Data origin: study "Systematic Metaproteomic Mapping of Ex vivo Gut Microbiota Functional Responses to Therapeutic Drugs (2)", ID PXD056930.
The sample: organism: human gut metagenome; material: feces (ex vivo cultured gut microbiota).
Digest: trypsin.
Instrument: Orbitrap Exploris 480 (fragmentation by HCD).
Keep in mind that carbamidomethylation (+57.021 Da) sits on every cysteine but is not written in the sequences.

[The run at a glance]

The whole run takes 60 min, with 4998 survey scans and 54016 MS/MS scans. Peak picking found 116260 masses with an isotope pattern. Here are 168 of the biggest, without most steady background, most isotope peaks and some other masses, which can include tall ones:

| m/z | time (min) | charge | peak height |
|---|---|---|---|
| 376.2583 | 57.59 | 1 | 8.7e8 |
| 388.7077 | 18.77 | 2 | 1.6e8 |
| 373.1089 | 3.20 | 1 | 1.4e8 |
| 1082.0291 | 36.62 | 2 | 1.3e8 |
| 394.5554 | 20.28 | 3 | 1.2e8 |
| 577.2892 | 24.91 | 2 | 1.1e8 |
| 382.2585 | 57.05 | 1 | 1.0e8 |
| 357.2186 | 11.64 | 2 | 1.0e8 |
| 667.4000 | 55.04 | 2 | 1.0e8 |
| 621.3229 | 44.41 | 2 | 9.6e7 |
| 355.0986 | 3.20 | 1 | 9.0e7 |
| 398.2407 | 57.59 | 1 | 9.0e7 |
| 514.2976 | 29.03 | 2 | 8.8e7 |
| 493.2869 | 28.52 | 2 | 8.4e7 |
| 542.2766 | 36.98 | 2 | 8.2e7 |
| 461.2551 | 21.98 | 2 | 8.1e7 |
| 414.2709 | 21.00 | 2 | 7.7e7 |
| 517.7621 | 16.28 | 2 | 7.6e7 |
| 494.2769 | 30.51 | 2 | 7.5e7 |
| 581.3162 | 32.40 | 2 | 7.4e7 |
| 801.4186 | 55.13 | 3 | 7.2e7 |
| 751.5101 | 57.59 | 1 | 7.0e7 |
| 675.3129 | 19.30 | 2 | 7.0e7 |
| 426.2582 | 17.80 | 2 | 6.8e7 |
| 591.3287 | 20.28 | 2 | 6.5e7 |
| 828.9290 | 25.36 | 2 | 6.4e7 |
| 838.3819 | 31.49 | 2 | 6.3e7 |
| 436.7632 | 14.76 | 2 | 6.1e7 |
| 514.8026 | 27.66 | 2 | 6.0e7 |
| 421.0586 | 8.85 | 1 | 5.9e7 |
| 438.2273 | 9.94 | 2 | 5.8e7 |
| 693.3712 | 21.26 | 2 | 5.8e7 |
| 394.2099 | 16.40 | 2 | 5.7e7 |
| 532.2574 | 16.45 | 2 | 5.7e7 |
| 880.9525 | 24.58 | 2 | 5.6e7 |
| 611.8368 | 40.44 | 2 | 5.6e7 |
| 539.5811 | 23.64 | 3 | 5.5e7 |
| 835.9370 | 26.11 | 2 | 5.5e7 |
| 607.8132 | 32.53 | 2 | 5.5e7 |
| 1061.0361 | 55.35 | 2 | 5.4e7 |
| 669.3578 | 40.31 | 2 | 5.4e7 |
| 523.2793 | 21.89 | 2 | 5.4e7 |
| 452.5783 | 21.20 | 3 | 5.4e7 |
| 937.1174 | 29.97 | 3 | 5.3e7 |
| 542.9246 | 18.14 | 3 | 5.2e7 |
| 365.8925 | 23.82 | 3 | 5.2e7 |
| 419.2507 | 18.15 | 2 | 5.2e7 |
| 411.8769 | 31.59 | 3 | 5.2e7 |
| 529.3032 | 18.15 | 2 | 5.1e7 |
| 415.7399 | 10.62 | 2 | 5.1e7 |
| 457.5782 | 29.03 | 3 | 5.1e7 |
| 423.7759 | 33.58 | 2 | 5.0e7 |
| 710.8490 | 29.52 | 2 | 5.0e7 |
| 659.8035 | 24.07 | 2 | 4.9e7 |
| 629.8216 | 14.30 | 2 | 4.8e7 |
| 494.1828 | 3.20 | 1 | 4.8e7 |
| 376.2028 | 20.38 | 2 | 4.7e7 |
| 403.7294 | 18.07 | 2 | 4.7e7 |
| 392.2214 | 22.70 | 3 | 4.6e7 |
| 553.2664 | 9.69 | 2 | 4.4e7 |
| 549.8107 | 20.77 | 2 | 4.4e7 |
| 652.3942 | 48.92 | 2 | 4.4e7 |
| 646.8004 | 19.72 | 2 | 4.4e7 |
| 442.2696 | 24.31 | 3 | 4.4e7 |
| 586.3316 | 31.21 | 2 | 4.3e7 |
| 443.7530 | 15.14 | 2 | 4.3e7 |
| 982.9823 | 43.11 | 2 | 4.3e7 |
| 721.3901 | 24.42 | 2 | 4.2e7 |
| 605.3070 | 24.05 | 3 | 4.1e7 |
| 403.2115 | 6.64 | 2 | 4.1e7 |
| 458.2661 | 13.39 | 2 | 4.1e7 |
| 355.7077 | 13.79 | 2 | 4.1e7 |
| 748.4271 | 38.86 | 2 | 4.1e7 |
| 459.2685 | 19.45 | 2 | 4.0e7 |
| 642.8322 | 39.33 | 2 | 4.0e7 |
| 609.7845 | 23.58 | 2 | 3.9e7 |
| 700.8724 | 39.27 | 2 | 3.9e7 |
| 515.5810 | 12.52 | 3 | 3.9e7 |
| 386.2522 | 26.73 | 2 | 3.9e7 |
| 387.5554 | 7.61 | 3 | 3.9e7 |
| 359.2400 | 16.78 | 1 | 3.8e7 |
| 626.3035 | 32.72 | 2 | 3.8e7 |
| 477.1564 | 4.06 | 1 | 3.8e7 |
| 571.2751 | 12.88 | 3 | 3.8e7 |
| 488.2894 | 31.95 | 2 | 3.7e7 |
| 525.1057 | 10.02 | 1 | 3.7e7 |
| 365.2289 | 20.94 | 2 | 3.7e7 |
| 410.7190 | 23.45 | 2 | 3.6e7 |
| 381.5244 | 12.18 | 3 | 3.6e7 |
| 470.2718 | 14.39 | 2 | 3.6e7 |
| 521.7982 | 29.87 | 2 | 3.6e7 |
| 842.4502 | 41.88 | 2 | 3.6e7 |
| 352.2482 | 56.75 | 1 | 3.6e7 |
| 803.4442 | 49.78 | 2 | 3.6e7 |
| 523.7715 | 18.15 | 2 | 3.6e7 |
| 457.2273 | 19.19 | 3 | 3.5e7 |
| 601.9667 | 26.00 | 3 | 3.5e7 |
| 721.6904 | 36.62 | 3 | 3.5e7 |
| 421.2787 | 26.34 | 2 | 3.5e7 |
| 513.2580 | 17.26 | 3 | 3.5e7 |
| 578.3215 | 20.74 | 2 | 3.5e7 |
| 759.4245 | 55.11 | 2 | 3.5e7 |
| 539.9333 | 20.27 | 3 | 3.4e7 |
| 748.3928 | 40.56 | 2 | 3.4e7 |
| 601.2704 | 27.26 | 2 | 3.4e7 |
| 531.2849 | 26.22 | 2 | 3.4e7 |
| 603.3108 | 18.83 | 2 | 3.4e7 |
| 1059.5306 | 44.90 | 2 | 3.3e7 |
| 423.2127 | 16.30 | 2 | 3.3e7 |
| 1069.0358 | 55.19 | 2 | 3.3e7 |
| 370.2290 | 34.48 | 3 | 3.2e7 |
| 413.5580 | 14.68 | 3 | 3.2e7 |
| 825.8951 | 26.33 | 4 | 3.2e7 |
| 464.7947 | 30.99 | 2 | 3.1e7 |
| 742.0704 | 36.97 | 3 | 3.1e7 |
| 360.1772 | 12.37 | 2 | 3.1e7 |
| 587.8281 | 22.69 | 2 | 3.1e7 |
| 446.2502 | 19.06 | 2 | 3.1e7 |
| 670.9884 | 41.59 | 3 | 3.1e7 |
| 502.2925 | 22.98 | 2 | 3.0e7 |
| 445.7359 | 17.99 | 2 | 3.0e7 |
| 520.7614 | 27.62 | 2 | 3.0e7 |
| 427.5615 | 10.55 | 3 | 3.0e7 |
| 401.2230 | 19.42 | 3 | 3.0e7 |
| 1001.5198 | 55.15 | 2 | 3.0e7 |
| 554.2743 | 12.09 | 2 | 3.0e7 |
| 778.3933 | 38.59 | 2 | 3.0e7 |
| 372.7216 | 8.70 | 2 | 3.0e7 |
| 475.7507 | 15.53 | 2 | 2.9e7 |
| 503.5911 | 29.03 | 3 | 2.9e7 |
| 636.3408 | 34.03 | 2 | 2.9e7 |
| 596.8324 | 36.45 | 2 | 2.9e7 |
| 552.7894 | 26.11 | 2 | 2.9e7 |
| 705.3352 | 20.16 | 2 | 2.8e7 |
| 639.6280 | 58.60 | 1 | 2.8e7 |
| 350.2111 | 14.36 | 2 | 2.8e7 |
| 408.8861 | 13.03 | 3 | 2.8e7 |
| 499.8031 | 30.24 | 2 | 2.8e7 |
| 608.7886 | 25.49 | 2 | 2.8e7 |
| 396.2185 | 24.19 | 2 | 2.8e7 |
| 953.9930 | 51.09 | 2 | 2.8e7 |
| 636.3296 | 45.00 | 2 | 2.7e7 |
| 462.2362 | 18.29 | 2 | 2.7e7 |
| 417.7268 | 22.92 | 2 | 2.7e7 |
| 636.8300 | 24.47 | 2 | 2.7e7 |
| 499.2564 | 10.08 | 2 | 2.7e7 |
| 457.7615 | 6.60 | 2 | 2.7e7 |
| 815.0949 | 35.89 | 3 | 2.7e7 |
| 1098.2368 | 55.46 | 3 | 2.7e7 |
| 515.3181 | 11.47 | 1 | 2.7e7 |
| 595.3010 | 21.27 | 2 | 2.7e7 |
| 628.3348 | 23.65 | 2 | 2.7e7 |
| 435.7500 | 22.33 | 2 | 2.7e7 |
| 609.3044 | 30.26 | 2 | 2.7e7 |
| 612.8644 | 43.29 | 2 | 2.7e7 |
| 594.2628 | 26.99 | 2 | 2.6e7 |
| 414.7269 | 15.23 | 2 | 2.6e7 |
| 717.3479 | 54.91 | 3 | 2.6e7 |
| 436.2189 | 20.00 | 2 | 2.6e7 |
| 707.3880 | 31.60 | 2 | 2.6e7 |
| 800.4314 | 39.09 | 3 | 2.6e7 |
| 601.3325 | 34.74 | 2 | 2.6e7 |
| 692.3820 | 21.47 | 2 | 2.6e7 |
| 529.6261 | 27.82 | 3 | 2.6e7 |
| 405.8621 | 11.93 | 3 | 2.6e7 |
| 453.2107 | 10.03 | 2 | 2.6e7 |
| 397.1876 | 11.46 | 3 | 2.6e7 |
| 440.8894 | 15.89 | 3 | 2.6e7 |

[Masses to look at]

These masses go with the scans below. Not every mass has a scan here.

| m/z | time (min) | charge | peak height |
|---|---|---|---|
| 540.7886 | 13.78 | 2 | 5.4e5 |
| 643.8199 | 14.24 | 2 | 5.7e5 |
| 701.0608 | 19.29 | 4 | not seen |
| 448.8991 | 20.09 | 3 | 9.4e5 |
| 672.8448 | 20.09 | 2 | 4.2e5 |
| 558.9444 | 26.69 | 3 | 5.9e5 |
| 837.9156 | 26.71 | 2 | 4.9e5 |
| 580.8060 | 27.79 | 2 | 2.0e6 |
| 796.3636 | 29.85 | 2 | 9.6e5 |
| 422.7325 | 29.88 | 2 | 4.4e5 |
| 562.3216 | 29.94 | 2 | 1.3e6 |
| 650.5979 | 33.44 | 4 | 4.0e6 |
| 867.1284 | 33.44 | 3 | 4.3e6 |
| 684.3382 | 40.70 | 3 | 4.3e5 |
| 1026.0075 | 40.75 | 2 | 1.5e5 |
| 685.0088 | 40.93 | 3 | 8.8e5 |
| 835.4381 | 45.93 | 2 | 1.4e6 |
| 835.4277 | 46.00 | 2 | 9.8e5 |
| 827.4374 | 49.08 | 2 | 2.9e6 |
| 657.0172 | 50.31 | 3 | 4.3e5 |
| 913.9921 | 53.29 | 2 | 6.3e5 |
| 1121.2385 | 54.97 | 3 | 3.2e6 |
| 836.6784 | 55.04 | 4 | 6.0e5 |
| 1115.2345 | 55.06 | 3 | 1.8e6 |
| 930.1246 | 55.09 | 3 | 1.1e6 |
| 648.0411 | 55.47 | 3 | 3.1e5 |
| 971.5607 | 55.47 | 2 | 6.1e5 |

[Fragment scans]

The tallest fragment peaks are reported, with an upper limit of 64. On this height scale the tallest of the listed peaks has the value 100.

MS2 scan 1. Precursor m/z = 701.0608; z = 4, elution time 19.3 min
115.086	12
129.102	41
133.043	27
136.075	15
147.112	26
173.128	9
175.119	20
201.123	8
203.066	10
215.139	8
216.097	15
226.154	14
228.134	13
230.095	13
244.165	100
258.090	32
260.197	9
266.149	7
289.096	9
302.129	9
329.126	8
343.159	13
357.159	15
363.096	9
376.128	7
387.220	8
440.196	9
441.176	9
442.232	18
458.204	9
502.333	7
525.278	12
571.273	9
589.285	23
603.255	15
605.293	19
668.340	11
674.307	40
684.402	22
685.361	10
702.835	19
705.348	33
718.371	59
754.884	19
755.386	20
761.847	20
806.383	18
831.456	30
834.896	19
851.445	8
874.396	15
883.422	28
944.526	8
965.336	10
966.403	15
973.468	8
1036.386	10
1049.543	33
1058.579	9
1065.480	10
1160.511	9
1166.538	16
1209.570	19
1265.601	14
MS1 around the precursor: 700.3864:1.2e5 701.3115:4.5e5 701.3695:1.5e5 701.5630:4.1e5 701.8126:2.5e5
Annotation: 147.112 = y1 +K, 244.165 = y2 +P, 851.445 = y8, 1049.543 = y10 +PT, 525.278 = y10++, 1209.570 = y11 +C, 605.293 = y11++, 705.348 = y13++ +TV, 754.884 = y14++ +V, 834.896 = y15++ +C, 883.422 = y16++ +P, 589.285 = y16+++, 603.255 = b5, 965.336 = b8 +CSD, 1036.386 = b9 +A, 129.102 = y1-H2O, 226.154 = y2-H2O, 329.126 = b3-H2O, 357.159 = internal PCV, 363.096 = internal CSD, 376.128 = internal SCQ, 458.204 = internal PCVT, 133.043 = immonium C(cam), 755.386 = y14++ M+1
Top hit: VSCQQCSDAPCVTVCPTGAAHRDPK
Confidence: strong

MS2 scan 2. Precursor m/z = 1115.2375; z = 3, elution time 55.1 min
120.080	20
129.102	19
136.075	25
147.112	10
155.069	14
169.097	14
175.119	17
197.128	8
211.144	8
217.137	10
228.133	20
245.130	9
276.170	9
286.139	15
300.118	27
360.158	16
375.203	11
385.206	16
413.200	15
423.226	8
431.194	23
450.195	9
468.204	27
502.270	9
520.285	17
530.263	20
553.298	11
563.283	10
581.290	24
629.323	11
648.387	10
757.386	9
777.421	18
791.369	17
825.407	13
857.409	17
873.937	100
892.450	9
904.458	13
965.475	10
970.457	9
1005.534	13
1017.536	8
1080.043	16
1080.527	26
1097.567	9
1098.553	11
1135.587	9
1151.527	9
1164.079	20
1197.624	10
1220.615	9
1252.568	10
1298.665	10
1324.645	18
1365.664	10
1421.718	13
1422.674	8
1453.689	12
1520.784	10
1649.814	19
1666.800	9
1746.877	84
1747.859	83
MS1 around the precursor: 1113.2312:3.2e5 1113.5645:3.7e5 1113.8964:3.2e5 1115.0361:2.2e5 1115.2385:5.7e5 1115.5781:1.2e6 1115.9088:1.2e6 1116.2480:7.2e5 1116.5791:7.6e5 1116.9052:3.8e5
Annotation: 175.119 = y1 +R, 520.285 = y4 +PTF, 648.387 = y5 +K, 777.421 = y6 +E, 892.450 = y7 +D, 1005.534 = y8 +L, 1324.645 = y11 +GFD, 1453.689 = y12 +E, 1649.814 = y14 +PV, 825.407 = y14++, 1746.877 = y15 +P, 873.937 = y15++, 1080.043 = y19++, 1164.079 = y21++ +PA, 1220.615 = y22++ +L, 245.130 = b2 +ML, 360.158 = b3 +D, 431.194 = b4 +A, 530.263 = b5 +V, 629.323 = b6 +V, 757.386 = b7 +Q, 904.458 = b8 +F, 1017.536 = b9 +L, 502.270 = y4-H2O, 1097.567 = b10-NH3, 217.137 = a2, 169.097 = internal PA, 197.128 = internal PV, 211.144 = internal LP, 228.133 = internal VQ, 286.139 = internal DAV, 300.118 = internal PSD, 375.203 = internal VQF, 385.206 = internal DAVV, 413.200 = internal PSDI, 423.226 = internal DIPP, 468.204 = internal PAPSD, 581.290 = internal PAPSDI, 120.080 = immonium F
Top hit: MLDAVVQFLPAPSDIPPVEGFDLDEKPTFR
Confidence: very strong

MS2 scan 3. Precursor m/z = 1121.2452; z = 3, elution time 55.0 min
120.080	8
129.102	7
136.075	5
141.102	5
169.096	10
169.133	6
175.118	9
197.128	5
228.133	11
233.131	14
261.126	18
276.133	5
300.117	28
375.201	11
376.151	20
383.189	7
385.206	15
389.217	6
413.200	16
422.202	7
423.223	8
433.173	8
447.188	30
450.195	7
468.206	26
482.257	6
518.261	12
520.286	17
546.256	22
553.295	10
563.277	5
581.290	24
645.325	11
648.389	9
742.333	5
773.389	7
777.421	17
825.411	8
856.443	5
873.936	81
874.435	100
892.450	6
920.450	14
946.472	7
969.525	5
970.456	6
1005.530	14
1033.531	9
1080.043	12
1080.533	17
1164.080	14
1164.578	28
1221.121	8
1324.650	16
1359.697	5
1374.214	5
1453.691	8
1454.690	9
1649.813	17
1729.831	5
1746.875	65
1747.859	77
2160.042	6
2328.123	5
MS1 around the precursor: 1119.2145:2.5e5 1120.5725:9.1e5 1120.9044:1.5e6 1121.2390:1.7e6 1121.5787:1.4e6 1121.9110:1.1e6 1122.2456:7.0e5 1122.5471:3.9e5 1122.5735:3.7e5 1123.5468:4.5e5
Annotation: 175.118 = y1 +R, 520.286 = y4 +PTF, 648.389 = y5 +K, 777.421 = y6 +E, 389.217 = y6++, 892.450 = y7 +D, 1005.530 = y8 +L, 1324.650 = y11 +GFD, 1453.691 = y12 +E, 1649.813 = y14 +PV, 825.411 = y14++, 1746.875 = y15 +P, 873.936 = y15++, 1080.043 = y19++, 1164.080 = y21++ +PA, 261.126 = b2 +M[Oxidation]L, 376.151 = b3 +D, 447.188 = b4 +A, 546.256 = b5 +V, 645.325 = b6 +V, 773.389 = b7 +Q, 920.450 = b8 +F, 1033.531 = b9 +L, 874.435 = y7-H2O, 1729.831 = y15-NH3, 197.128 = b2-CH4SO, 383.189 = b4-CH4SO, 482.257 = b5-CH4SO, 233.131 = a2, 518.261 = a5, 141.102 = internal PA-CO, 169.096 = internal PA, 228.133 = internal VQ, 276.133 = internal QF, 300.117 = internal PSD, 375.201 = internal VQF, 385.206 = internal DAVV, 413.200 = internal PSDI, 423.223 = internal DIPP, 468.206 = internal PAPSD, 581.290 = internal PAPSDI, 120.080 = immonium F, 1164.578 = y21++ M+1, 1454.690 = y12 M+1
Top hit: M[Oxidation]LDAVVQFLPAPSDIPPVEGFDLDEKPTFR isolated at M+2
Confidence: strong

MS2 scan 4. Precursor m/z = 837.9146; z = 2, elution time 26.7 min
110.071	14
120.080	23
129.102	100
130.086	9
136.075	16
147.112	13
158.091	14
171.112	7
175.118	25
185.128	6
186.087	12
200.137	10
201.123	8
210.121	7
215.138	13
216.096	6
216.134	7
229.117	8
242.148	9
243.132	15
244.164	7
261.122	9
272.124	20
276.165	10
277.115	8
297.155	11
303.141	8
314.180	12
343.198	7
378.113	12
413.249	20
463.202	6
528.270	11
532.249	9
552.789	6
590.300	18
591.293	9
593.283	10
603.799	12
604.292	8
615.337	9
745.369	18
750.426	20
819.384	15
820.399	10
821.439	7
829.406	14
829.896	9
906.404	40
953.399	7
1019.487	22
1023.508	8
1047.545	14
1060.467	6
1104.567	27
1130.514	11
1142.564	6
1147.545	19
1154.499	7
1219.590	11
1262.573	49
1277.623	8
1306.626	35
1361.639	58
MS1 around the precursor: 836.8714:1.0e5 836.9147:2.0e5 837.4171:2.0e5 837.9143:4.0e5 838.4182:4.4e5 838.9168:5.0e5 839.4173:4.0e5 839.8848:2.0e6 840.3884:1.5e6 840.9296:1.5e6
Annotation: 175.118 = y1 +R, 590.300 = y5, 819.384 = y7 +ND, 906.404 = y8 +S, 1019.487 = y9 +L, 1147.545 = y10 +Q, 1262.573 = y11 +D, 1361.639 = y12 +V, 745.369 = y13++ +K, 186.087 = b2 +NA, 314.180 = b3 +K, 413.249 = b4 +V, 528.270 = b5 +D, 1130.514 = y10-NH3, 297.155 = b3-NH3, 158.091 = a2, 829.406 = prec-NH3++, 343.198 = internal KVD
Top hit: NAKVDQLSNDVNAMR
Confidence: very strong

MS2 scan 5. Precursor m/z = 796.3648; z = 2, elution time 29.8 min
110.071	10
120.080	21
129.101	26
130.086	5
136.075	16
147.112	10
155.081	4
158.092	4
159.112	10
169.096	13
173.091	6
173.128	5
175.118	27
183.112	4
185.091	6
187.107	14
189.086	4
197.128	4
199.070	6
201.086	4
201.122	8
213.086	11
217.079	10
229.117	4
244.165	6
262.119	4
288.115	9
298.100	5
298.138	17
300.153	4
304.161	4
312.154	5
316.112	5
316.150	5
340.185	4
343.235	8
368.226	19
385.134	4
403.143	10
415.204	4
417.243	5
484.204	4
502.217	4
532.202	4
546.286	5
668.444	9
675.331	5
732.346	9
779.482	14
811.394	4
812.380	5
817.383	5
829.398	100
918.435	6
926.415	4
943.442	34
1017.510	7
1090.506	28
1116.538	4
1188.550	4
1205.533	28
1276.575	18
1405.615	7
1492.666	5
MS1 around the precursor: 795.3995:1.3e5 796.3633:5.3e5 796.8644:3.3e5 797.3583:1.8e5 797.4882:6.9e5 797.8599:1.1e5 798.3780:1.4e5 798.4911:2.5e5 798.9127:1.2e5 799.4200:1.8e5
Annotation: 175.118 = y1 +R, 304.161 = y2 +E, 417.243 = y3 +I, 546.286 = y4 +E, 675.331 = y5 +E, 732.346 = y6 +G, 829.398 = y7 +P, 415.204 = y7++, 943.442 = y8 +N, 1090.506 = y9 +F, 1205.533 = y10 +D, 1276.575 = y11 +A, 1405.615 = y12 +E, 1492.666 = y13 +S, 187.107 = b2 +VS, 316.150 = b3 +E, 502.217 = b5 +AD, 158.092 = y1-NH3, 811.394 = y7-H2O, 812.380 = y7-NH3, 926.415 = y8-NH3, 169.096 = b2-H2O, 298.138 = b3-H2O, 484.204 = b5-H2O, 159.112 = a2, 155.081 = internal PG, 173.091 = internal EA-CO, 189.086 = internal SE-CO, 199.070 = internal SE-H2O, 201.086 = internal EA, 217.079 = internal SE, 262.119 = internal FN, 288.115 = internal SEA, 298.100 = internal EAD-H2O, 316.112 = internal EAD, 403.143 = internal SEAD, 120.080 = immonium F
Top hit: VSEADFNPGEEIER
Confidence: very strong

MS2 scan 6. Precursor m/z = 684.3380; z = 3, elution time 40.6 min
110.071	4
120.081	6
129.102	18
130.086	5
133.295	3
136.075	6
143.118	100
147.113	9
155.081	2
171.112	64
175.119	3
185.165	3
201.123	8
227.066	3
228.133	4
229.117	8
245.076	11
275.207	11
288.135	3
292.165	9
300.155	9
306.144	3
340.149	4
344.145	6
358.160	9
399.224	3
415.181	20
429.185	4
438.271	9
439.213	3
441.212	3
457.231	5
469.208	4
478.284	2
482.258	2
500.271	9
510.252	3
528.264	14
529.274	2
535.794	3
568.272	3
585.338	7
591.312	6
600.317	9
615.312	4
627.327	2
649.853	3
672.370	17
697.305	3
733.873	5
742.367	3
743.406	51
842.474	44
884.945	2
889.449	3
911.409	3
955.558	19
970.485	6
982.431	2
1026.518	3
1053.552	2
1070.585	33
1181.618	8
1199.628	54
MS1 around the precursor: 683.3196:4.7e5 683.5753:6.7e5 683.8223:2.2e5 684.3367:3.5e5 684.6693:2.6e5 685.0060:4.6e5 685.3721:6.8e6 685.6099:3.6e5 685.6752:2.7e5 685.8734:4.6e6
Annotation: 175.119 = y1 +R, 568.272 = y4 +YET, 697.305 = y5 +E, 911.409 = y7 +DV, 982.431 = y8 +A, 742.367 = b6, 970.485 = b8 +LD, 120.081 = b2-NH3++, 136.075 = immonium Y
Top hit: RVDLEELDVADVEYETR
Confidence: moderate

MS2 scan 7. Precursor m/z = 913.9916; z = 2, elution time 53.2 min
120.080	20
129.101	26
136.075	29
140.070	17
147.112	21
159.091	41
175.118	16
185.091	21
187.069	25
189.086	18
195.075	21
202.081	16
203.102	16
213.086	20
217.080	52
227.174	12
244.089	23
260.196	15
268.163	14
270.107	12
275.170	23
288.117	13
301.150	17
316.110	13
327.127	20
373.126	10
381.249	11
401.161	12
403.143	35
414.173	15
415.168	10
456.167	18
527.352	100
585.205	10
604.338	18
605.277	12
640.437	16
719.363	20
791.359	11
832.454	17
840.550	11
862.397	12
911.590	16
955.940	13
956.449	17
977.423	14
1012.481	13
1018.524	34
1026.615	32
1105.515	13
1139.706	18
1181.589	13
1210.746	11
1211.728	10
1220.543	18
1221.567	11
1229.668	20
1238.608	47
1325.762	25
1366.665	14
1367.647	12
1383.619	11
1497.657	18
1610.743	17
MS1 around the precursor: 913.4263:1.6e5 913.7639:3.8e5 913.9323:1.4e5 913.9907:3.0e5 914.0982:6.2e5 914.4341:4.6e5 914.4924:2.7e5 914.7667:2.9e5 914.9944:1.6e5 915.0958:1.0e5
Annotation: 147.112 = y1 +K, 260.196 = y2 +L, 527.352 = y5 +PGI, 640.437 = y6 +L, 840.550 = y8 +SL, 911.590 = y9 +A, 1026.615 = y10 +D, 1139.706 = y11 +L, 1210.746 = y12 +A, 1325.762 = y13 +D, 217.080 = b2 +SE, 288.117 = b3 +A, 403.143 = b4 +D, 129.101 = y1-H2O, 270.107 = b3-H2O, 189.086 = a2, 268.163 = internal LPG, 316.110 = internal EAD, 381.249 = internal LLPG
Top hit: SEADVDALDASLLPGILK
Confidence: very strong
Probable co-eluting peptide: ESGWQGYWIDAASSLR (2+, m/z 913.43): 175.118 = y1, 604.338 = y6, 719.363 = y7, 832.454 = y8, 1018.524 = y9, 1181.589 = y10, 1238.608 = y11, 1366.665 = y12

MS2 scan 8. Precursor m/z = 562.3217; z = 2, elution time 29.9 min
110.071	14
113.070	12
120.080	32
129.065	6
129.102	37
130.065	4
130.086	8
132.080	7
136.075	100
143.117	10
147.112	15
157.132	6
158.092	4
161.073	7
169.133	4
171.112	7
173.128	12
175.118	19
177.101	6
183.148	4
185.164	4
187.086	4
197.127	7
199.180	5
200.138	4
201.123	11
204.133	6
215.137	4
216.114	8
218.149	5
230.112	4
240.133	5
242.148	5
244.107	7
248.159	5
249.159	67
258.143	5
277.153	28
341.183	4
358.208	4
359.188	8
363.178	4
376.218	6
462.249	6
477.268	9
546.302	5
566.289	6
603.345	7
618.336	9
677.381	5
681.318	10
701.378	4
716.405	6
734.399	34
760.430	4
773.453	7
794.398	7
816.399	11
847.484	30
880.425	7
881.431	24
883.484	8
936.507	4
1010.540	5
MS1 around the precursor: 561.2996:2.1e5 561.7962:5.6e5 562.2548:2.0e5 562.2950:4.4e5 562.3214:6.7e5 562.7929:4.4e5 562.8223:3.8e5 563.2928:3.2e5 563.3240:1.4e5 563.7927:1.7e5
Annotation: 147.112 = y1 +K, 248.159 = y2 +T, 376.218 = y3 +Q, 477.268 = y4 +T, 677.381 = y6 +SL, 734.399 = y7 +G, 847.484 = y8 +I, 1010.540 = y9 +Y, 277.153 = b2 +LY, 129.102 = y1-H2O, 130.086 = y1-NH3, 358.208 = y3-H2O, 359.188 = y3-NH3, 249.159 = a2, 143.117 = internal IG-CO, 171.112 = internal IG, 173.128 = internal SL-CO, 197.127 = internal LT-H2O, 201.123 = internal SL, 215.137 = internal LT, 230.112 = internal TQ, 240.133 = internal IGS-H2O, 258.143 = internal IGS, 136.075 = immonium Y
Top hit: LYIGSLTQTK
Confidence: very strong

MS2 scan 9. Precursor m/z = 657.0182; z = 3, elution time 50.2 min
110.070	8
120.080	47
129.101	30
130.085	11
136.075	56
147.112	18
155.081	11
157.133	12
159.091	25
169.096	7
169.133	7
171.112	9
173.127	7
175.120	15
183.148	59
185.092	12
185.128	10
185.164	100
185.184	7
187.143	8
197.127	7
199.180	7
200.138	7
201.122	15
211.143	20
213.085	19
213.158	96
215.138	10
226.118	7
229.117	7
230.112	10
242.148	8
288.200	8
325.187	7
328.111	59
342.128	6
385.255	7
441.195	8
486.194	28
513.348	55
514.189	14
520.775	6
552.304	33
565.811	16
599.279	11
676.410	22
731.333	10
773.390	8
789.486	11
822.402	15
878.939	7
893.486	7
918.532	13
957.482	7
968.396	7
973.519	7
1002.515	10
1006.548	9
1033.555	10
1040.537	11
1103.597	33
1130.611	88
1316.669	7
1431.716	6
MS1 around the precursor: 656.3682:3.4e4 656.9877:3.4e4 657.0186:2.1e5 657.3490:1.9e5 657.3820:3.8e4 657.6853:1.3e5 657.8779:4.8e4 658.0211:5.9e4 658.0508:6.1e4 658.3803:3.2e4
Annotation: 147.112 = y1 +K, 513.348 = y4 +PLR, 676.410 = y5 +Y, 789.486 = y6 +L, 918.532 = y7 +E, 1033.555 = y8 +D, 1130.611 = y9 +P, 565.811 = y9++, 1431.716 = y11 +DW, 822.402 = y13++ +PD, 878.939 = y14++ +L, 213.158 = b2 +LV, 129.101 = y1-H2O, 130.085 = y1-NH3, 200.138 = y3-NH3++, 185.164 = a2, 183.148 = internal LP-CO, 185.092 = internal PD-CO, 211.143 = internal LP, 213.085 = internal PD, 328.111 = internal PDD, 342.128 = internal PDE, 441.195 = internal LPDD, 514.189 = internal PDDW, 136.075 = immonium Y, 159.091 = immonium W
Top hit: LVLPDDWPDELYPLRK
Confidence: very strong

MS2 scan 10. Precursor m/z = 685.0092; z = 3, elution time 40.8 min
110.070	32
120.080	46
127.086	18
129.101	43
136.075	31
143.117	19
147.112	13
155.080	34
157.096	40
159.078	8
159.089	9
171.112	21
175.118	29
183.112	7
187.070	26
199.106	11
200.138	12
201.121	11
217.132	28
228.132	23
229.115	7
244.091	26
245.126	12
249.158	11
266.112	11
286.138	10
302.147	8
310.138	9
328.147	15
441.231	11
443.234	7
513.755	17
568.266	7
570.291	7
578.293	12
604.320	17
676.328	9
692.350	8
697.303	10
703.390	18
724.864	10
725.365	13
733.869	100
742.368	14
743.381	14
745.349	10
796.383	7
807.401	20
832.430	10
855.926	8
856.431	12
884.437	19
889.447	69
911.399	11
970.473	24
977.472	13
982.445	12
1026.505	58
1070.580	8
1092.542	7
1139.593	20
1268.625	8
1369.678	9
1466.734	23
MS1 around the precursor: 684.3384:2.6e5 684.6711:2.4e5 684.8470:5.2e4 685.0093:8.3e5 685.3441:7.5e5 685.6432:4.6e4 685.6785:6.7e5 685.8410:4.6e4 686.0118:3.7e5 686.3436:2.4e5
Annotation: 175.118 = y1 +R, 568.266 = y4 +YET, 697.303 = y5 +E, 796.383 = y6 +V, 911.399 = y7 +D, 982.445 = y8 +A, 742.368 = b6, 970.473 = b8 +LD, 120.080 = b2-NH3++, 136.075 = immonium Y
Top hit: RVDLEELDVADVEYETR isolated at M+2
Confidence: very strong

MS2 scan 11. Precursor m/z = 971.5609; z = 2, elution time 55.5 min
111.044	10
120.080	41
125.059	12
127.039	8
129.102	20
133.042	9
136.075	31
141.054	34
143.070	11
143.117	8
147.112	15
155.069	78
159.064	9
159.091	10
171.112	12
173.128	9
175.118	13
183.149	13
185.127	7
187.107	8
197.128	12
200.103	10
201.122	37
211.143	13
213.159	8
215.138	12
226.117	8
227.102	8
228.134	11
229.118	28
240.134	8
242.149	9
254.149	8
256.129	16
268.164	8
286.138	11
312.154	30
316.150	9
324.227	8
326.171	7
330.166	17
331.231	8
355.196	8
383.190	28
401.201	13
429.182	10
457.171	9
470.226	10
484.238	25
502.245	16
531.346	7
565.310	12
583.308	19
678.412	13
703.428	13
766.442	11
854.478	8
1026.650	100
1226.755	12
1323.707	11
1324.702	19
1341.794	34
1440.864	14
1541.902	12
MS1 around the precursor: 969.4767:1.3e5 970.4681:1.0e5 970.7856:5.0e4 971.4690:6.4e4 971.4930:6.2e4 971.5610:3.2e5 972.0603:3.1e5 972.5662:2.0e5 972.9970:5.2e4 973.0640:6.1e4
Annotation: 147.112 = y1 +K, 331.231 = y3 +LA, 531.346 = y5 +SI, 703.428 = y7 +TA, 1026.650 = y10 +PLI, 1226.755 = y12 +SI, 1341.794 = y13 +D, 1440.864 = y14 +V, 1541.902 = y15 +T, 229.118 = b2 +DI, 330.166 = b3 +T, 401.201 = b4 +A, 502.245 = b5 +T, 129.102 = y1-H2O, 312.154 = b3-H2O, 383.190 = b4-H2O, 484.238 = b5-H2O, 583.308 = b6-H2O, 201.122 = a2, 183.149 = internal IP-CO, 185.127 = internal LA, 197.128 = internal IT-H2O, 211.143 = internal IP, 215.138 = internal IT, 316.150 = internal TVD, 324.227 = internal IPL
Top hit: DITATVDSIPLITASILAK
Confidence: very strong

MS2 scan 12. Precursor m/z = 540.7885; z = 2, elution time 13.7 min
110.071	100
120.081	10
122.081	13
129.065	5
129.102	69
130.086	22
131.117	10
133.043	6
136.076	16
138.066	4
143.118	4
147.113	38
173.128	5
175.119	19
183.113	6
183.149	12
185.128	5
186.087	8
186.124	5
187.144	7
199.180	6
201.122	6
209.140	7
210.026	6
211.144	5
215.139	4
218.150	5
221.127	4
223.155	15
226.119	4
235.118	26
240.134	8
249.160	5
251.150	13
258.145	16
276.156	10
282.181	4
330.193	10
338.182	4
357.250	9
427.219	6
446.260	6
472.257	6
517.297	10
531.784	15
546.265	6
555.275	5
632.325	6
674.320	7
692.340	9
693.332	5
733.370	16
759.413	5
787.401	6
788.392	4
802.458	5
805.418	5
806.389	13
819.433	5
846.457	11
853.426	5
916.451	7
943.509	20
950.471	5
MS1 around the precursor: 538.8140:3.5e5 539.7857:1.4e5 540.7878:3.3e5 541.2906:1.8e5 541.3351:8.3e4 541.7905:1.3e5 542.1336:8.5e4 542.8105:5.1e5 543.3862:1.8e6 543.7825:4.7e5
Annotation: 147.113 = y1 +K, 276.156 = y2 +E, 446.260 = y4 +GI, 517.297 = y5 +A, 632.325 = y6 +D, 733.370 = y7 +T, 846.457 = y8 +L, 943.509 = y9 +P, 472.257 = y9++, 235.118 = b2 +HP, 692.340 = b7, 805.418 = b8 +I, 129.102 = y1-H2O, 130.086 = y1-NH3, 258.145 = y2-H2O, 330.193 = b3-H2O, 546.265 = b5-H2O, 674.320 = b7-H2O, 787.401 = b8-H2O, 916.451 = b9-H2O, 531.784 = prec-H2O++, 129.065 = internal AG, 183.149 = internal PL-CO, 187.144 = internal LT-CO, 211.144 = internal PL, 215.139 = internal LT, 427.219 = internal PLTD, 555.275 = internal PLTDAG, 110.071 = immonium H
Top hit: HPLTDAGIEK
Confidence: very strong

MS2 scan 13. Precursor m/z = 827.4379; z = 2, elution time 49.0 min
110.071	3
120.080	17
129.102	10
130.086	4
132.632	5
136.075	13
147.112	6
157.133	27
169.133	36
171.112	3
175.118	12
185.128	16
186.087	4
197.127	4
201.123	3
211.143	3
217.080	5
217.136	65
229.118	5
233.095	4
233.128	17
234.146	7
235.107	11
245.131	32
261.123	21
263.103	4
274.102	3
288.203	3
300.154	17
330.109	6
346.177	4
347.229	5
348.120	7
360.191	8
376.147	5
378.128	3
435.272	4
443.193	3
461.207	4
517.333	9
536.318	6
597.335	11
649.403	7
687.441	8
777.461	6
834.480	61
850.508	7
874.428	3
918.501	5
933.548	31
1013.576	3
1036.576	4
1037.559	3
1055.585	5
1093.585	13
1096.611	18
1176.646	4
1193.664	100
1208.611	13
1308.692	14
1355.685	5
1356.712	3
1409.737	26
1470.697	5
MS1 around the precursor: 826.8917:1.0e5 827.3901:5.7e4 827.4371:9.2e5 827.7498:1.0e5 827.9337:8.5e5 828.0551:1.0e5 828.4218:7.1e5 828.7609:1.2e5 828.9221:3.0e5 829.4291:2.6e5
Annotation: 175.118 = y1 +R, 288.203 = y2 +L, 435.272 = y3 +F, 536.318 = y4 +T, 649.403 = y5 +L, 777.461 = y6 +Q, 834.480 = y7 +G, 933.548 = y8 +V, 1096.611 = y9 +Y, 1193.664 = y10 +P, 597.335 = y10++, 1308.692 = y11 +D, 1409.737 = y12 +T, 245.131 = b2 +IM, 346.177 = b3 +T, 461.207 = b4 +D, 1176.646 = y10-NH3, 443.193 = b4-H2O, 217.136 = a2, 186.087 = internal GQ, 217.080 = internal TD, 233.095 = internal MT, 233.128 = internal PY-CO, 261.123 = internal PY, 330.109 = internal MTD-H2O, 348.120 = internal MTD, 360.191 = internal PYV, 376.147 = internal DPY, 120.080 = immonium F, 136.075 = immonium Y
Top hit: IMTDPYVGQLTFLR
Confidence: moderate
Not ruled out: LMTDPYVGQLTFIR - very weak
Leucine and isoleucine cannot be told apart here.
Probable co-eluting peptide: ALDFDGGEYGLGILSK (2+, m/z 827.92): 147.112 = y1, 185.128 = b2, 234.146 = y2, 300.154 = b3, 347.229 = y3, 517.333 = y5, 687.441 = y7, 1093.585 = y11, 1208.611 = y12, 1355.685 = y13, 1470.697 = y14

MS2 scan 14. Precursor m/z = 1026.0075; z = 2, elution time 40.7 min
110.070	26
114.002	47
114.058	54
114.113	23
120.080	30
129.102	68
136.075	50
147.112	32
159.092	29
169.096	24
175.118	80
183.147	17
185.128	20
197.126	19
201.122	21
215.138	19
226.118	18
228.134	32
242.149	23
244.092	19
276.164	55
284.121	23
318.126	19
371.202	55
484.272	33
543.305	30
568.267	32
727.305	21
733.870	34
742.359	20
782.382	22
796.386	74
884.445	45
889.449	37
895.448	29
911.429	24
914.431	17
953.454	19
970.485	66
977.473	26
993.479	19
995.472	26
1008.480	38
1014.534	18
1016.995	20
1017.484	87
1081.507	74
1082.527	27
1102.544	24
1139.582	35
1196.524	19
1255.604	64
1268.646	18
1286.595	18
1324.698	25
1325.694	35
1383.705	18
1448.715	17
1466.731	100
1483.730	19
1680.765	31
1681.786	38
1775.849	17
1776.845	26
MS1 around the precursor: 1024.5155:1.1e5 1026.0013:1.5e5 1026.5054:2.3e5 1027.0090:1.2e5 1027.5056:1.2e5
Annotation: 175.118 = y1 +R, 276.164 = y2 +T, 568.267 = y4 +YE, 796.386 = y6 +VE, 911.429 = y7 +D, 1081.507 = y9 +VA, 1196.524 = y10 +D, 1680.765 = y14, 371.202 = b3 +RVD, 742.359 = b6 +LEE, 970.485 = b8 +LD, 1255.604 = b11 +VAD, 1483.730 = b13 +VE, 1775.849 = b15 +YE, 953.454 = b8-NH3, 1016.995 = prec-H2O++, 1017.484 = prec-NH3++, 136.075 = immonium Y, 1776.845 = b15 M+1
Top hit: RVDLEELDVADVEYETR
Confidence: strong

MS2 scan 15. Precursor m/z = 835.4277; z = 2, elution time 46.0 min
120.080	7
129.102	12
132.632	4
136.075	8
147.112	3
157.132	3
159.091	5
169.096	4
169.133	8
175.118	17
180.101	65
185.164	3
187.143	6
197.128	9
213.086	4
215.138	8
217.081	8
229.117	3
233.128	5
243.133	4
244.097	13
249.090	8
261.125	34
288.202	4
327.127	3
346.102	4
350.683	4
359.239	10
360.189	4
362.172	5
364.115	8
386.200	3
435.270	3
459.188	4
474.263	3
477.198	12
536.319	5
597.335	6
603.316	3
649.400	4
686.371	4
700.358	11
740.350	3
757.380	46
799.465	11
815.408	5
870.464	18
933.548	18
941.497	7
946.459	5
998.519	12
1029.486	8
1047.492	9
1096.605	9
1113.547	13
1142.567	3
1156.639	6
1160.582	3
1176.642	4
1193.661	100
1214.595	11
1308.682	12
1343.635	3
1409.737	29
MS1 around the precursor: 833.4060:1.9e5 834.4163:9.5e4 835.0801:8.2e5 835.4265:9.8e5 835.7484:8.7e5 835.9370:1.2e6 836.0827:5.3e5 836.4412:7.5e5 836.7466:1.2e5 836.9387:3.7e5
Annotation: 175.118 = y1 +R, 288.202 = y2 +L, 435.270 = y3 +F, 536.319 = y4 +T, 649.400 = y5 +L, 933.548 = y8 +VGQ, 1096.605 = y9 +Y, 1193.661 = y10 +P, 597.335 = y10++, 1308.682 = y11 +D, 1409.737 = y12 +T, 261.125 = b2 +IM[Oxidation], 362.172 = b3 +T, 477.198 = b4 +D, 1176.642 = y10-NH3, 197.128 = b2-CH4SO, 459.188 = b4-H2O, 233.128 = a2, 187.143 = internal LT-CO, 213.086 = internal DP, 215.138 = internal LT, 217.081 = internal TD, 249.090 = internal M[Oxidation]T, 360.189 = internal PYV, 364.115 = internal M[Oxidation]TD, 120.080 = immonium F, 136.075 = immonium Y
Top hit: IM[Oxidation]TDPYVGQLTFLR
Confidence: moderate
Not ruled out: LM[Oxidation]TDPYVGQLTFIR - very weak
Leucine and isoleucine cannot be told apart here.

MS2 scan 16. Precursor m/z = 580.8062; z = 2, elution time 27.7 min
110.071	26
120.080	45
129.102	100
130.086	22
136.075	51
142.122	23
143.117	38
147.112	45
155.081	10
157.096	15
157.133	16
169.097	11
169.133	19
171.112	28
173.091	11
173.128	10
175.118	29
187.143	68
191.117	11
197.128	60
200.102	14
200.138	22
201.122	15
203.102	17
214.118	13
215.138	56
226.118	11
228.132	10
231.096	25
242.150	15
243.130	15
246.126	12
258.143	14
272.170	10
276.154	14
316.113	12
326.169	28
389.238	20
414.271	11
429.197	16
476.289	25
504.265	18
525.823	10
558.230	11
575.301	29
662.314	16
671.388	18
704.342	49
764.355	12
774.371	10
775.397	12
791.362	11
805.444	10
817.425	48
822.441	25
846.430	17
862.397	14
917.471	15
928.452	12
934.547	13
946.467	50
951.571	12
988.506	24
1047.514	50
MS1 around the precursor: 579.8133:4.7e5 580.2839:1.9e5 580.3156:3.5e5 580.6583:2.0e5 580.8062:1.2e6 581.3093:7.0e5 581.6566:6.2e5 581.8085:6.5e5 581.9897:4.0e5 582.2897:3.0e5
Annotation: no assignments
Top hit: no peptide assigned

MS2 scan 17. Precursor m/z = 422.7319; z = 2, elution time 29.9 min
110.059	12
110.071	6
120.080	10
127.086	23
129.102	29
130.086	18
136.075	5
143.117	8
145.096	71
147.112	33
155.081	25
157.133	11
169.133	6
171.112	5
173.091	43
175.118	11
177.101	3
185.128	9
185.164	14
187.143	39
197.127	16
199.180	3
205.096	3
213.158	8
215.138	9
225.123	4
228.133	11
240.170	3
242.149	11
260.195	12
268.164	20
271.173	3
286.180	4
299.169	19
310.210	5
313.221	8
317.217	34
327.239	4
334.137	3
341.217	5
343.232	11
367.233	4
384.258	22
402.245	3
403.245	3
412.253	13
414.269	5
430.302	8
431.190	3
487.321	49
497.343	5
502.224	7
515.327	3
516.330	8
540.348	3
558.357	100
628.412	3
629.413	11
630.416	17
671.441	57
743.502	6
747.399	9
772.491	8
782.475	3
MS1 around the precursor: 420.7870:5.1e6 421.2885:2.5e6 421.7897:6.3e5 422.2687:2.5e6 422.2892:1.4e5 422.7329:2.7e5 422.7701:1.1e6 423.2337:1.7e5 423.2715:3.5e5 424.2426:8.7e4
Annotation: 147.112 = y1 +K, 343.232 = y3 +PV, 414.269 = y4 +A, 747.399 = y7 +GFE, 155.081 = b2 +PG, 431.190 = b4 +FE, 502.224 = b5 +A, 129.102 = y1-H2O, 130.086 = y1-NH3, 127.086 = a2, 120.080 = immonium F
Top hit: PGFEAPVK
Confidence: moderate

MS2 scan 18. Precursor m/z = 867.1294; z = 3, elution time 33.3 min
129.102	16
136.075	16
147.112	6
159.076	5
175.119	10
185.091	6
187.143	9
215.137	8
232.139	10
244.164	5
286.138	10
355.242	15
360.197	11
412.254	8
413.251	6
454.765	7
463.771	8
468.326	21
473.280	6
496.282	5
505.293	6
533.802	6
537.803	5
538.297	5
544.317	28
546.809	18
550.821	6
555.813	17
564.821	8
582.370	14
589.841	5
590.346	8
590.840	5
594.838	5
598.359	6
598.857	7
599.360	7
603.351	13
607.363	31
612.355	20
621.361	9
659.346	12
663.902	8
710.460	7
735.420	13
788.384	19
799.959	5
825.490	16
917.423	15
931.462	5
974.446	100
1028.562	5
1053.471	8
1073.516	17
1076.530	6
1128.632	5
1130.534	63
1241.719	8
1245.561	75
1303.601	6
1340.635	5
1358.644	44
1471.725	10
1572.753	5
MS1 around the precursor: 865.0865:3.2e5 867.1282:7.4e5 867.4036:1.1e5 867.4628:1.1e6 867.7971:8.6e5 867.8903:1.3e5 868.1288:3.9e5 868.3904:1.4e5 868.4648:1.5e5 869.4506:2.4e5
Annotation: 175.119 = y1 +R, 232.139 = y2 +G, 360.197 = y3 +Q, 473.280 = y4 +I, 544.317 = y5 +A, 659.346 = y6 +S[Formyl], 788.384 = y7 +E, 917.423 = y8 +E, 974.446 = y9 +G, 1073.516 = y10 +V, 1130.534 = y11 +G, 1245.561 = y12 +D, 1358.644 = y13 +I, 1471.725 = y14 +I, 355.242 = b3 +RVV, 468.326 = b4 +I, 582.370 = b5 +N, 710.460 = b6 +K, 825.490 = b7 +D, 413.251 = b7++, 463.771 = b8++ +T, 1128.632 = b10 +TT, 564.821 = b10++, 1241.719 = b11 +I, 621.361 = b11++, 735.420 = b13++ +ID, 1340.635 = y13-H2O, 454.765 = b8-H2O++, 505.293 = b9-H2O++, 555.813 = b10-H2O++, 612.355 = b11-H2O++, 187.143 = internal TI-CO, 215.137 = internal TI, 286.138 = internal IDG
Top hit: RVVINKDTTTIIDGVGEES[Formyl]AIQGR
Confidence: strong

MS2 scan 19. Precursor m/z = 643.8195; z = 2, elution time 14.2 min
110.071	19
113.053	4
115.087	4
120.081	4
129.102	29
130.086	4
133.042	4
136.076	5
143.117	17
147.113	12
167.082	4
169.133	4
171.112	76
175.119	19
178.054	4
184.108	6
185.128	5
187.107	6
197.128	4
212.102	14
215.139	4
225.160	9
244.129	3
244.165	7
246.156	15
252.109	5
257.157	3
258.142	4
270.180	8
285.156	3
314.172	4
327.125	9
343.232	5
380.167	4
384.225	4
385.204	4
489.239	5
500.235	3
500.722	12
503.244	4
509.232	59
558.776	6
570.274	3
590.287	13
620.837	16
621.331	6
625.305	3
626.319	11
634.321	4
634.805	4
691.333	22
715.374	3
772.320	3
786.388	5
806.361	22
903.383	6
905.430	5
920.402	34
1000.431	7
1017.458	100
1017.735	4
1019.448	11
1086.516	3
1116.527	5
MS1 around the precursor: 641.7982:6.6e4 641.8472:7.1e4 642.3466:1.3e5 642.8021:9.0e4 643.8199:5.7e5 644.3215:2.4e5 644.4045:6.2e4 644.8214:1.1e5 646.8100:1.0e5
Annotation: 175.119 = y1 +R, 246.156 = y2 +A, 489.239 = y4 +NE, 590.287 = y5 +T, 691.333 = y6 +T, 806.361 = y7 +D, 920.402 = y8 +N, 1017.458 = y9 +P, 509.232 = y9++, 1116.527 = y10 +V, 171.112 = b2 +VA, 270.180 = b3 +V, 903.383 = y8-NH3, 1000.431 = y9-NH3, 500.722 = y9-NH3++, 143.117 = a2, 169.133 = internal VP-CO, 184.108 = internal PN-CO, 197.128 = internal VP, 212.102 = internal PN
Top hit: VAVPNDTTNEAR
Confidence: very strong

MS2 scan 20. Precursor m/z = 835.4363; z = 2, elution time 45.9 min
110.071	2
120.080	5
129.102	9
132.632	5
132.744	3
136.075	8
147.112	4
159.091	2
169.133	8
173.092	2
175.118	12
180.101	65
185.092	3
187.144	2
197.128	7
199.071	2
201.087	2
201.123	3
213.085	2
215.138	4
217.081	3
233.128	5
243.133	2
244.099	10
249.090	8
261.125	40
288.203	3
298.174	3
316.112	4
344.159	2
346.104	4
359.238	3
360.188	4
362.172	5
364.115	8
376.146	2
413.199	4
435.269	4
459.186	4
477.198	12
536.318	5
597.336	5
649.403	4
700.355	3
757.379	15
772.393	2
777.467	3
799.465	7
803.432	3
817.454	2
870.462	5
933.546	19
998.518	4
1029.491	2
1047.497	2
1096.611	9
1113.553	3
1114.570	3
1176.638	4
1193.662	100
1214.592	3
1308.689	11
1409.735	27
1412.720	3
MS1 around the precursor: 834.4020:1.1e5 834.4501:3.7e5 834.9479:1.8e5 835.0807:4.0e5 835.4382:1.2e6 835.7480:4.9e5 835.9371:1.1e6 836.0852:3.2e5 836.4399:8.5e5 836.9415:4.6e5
Annotation: 175.118 = y1 +R, 288.203 = y2 +L, 435.269 = y3 +F, 536.318 = y4 +T, 649.403 = y5 +L, 777.467 = y6 +Q, 933.546 = y8 +VG, 1096.611 = y9 +Y, 1193.662 = y10 +P, 597.336 = y10++, 1308.689 = y11 +D, 1409.735 = y12 +T, 261.125 = b2 +IM[Oxidation], 362.172 = b3 +T, 477.198 = b4 +D, 817.454 = y7-NH3, 1176.638 = y10-NH3, 197.128 = b2-CH4SO, 298.174 = b3-CH4SO, 344.159 = b3-H2O, 413.199 = b4-CH4SO, 459.186 = b4-H2O, 233.128 = a2, 803.432 = prec-CH4SO++, 185.092 = internal DP-CO, 187.144 = internal LT-CO, 199.071 = internal TD-H2O, 213.085 = internal DP, 215.138 = internal LT, 217.081 = internal TD, 249.090 = internal M[Oxidation]T, 346.104 = internal M[Oxidation]TD-H2O, 360.188 = internal PYV, 364.115 = internal M[Oxidation]TD, 376.146 = internal DPY, 120.080 = immonium F, 136.075 = immonium Y
Top hit: IM[Oxidation]TDPYVGQLTFLR
Confidence: moderate
Not ruled out: LM[Oxidation]TDPYVGQLTFIR - very weak
Leucine and isoleucine cannot be told apart here.

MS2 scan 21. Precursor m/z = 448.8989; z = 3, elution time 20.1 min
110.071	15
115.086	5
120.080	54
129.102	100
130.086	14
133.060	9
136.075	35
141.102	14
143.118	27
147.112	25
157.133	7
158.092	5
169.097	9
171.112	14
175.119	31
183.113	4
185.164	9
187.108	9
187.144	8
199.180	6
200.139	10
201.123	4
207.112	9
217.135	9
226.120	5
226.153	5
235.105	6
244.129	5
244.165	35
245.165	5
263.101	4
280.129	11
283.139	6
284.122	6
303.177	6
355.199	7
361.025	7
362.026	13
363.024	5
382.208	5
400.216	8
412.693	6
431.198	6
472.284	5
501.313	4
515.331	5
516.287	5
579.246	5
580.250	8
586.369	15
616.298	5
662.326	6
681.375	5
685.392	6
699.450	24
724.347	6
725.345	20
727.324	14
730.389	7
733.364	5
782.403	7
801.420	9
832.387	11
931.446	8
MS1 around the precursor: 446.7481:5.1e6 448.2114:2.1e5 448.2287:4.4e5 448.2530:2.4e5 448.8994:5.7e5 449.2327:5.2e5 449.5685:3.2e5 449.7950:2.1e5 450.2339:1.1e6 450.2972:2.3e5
Annotation: 147.112 = y1 +K, 244.165 = y2 +P, 187.108 = y3++ +E, 472.284 = y4 +V, 832.387 = y7 +MND, 931.446 = y8 +V, 616.298 = y11++ +GDK, 171.112 = b2 +IG, 129.102 = y1-H2O, 130.086 = y1-NH3, 226.153 = y2-H2O, 355.199 = y3-H2O, 143.118 = a2, 400.216 = internal GDKV, 245.165 = y2 M+1
Top hit: IGDKVMNDVEPK
Confidence: very strong

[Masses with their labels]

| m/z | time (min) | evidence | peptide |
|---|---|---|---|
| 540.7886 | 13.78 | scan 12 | HPLTDAGIEK |
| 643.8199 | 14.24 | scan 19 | VAVPNDTTNEAR |
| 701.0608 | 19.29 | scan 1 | VSCQQCSDAPCVTVCPTGAAHRDPK |
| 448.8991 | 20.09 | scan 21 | IGDKVMNDVEPK |
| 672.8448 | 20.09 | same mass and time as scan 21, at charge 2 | IGDKVMNDVEPK |
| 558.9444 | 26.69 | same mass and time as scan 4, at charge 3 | NAKVDQLSNDVNAMR |
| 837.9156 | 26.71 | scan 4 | NAKVDQLSNDVNAMR |
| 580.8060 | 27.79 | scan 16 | unassigned |
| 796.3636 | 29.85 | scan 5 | VSEADFNPGEEIER |
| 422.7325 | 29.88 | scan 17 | PGFEAPVK (uncertain) |
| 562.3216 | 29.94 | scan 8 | LYIGSLTQTK |
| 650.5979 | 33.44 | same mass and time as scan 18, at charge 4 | RVVINKDTTTIIDGVGEES[Formyl]AIQGR |
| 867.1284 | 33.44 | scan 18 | RVVINKDTTTIIDGVGEES[Formyl]AIQGR |
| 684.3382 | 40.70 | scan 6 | RVDLEELDVADVEYETR (uncertain) |
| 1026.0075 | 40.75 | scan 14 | RVDLEELDVADVEYETR |
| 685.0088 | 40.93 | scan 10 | RVDLEELDVADVEYETR isolated at M+2 |
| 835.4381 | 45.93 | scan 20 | IM[Oxidation]TDPYVGQLTFLR (I or L uncertain) |
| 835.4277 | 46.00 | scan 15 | IM[Oxidation]TDPYVGQLTFLR (I or L uncertain) |
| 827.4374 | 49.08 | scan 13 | IMTDPYVGQLTFLR (I or L uncertain) |
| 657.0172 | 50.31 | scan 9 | LVLPDDWPDELYPLRK |
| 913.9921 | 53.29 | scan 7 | SEADVDALDASLLPGILK |
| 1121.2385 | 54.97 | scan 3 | M[Oxidation]LDAVVQFLPAPSDIPPVEGFDLDEKPTFR isolated at M+2 |
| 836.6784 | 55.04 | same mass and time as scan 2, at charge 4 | MLDAVVQFLPAPSDIPPVEGFDLDEKPTFR |
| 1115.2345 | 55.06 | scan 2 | MLDAVVQFLPAPSDIPPVEGFDLDEKPTFR |
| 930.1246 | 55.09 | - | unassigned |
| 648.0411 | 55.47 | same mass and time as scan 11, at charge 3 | DITATVDSIPLITASILAK |
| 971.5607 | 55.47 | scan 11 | DITATVDSIPLITASILAK |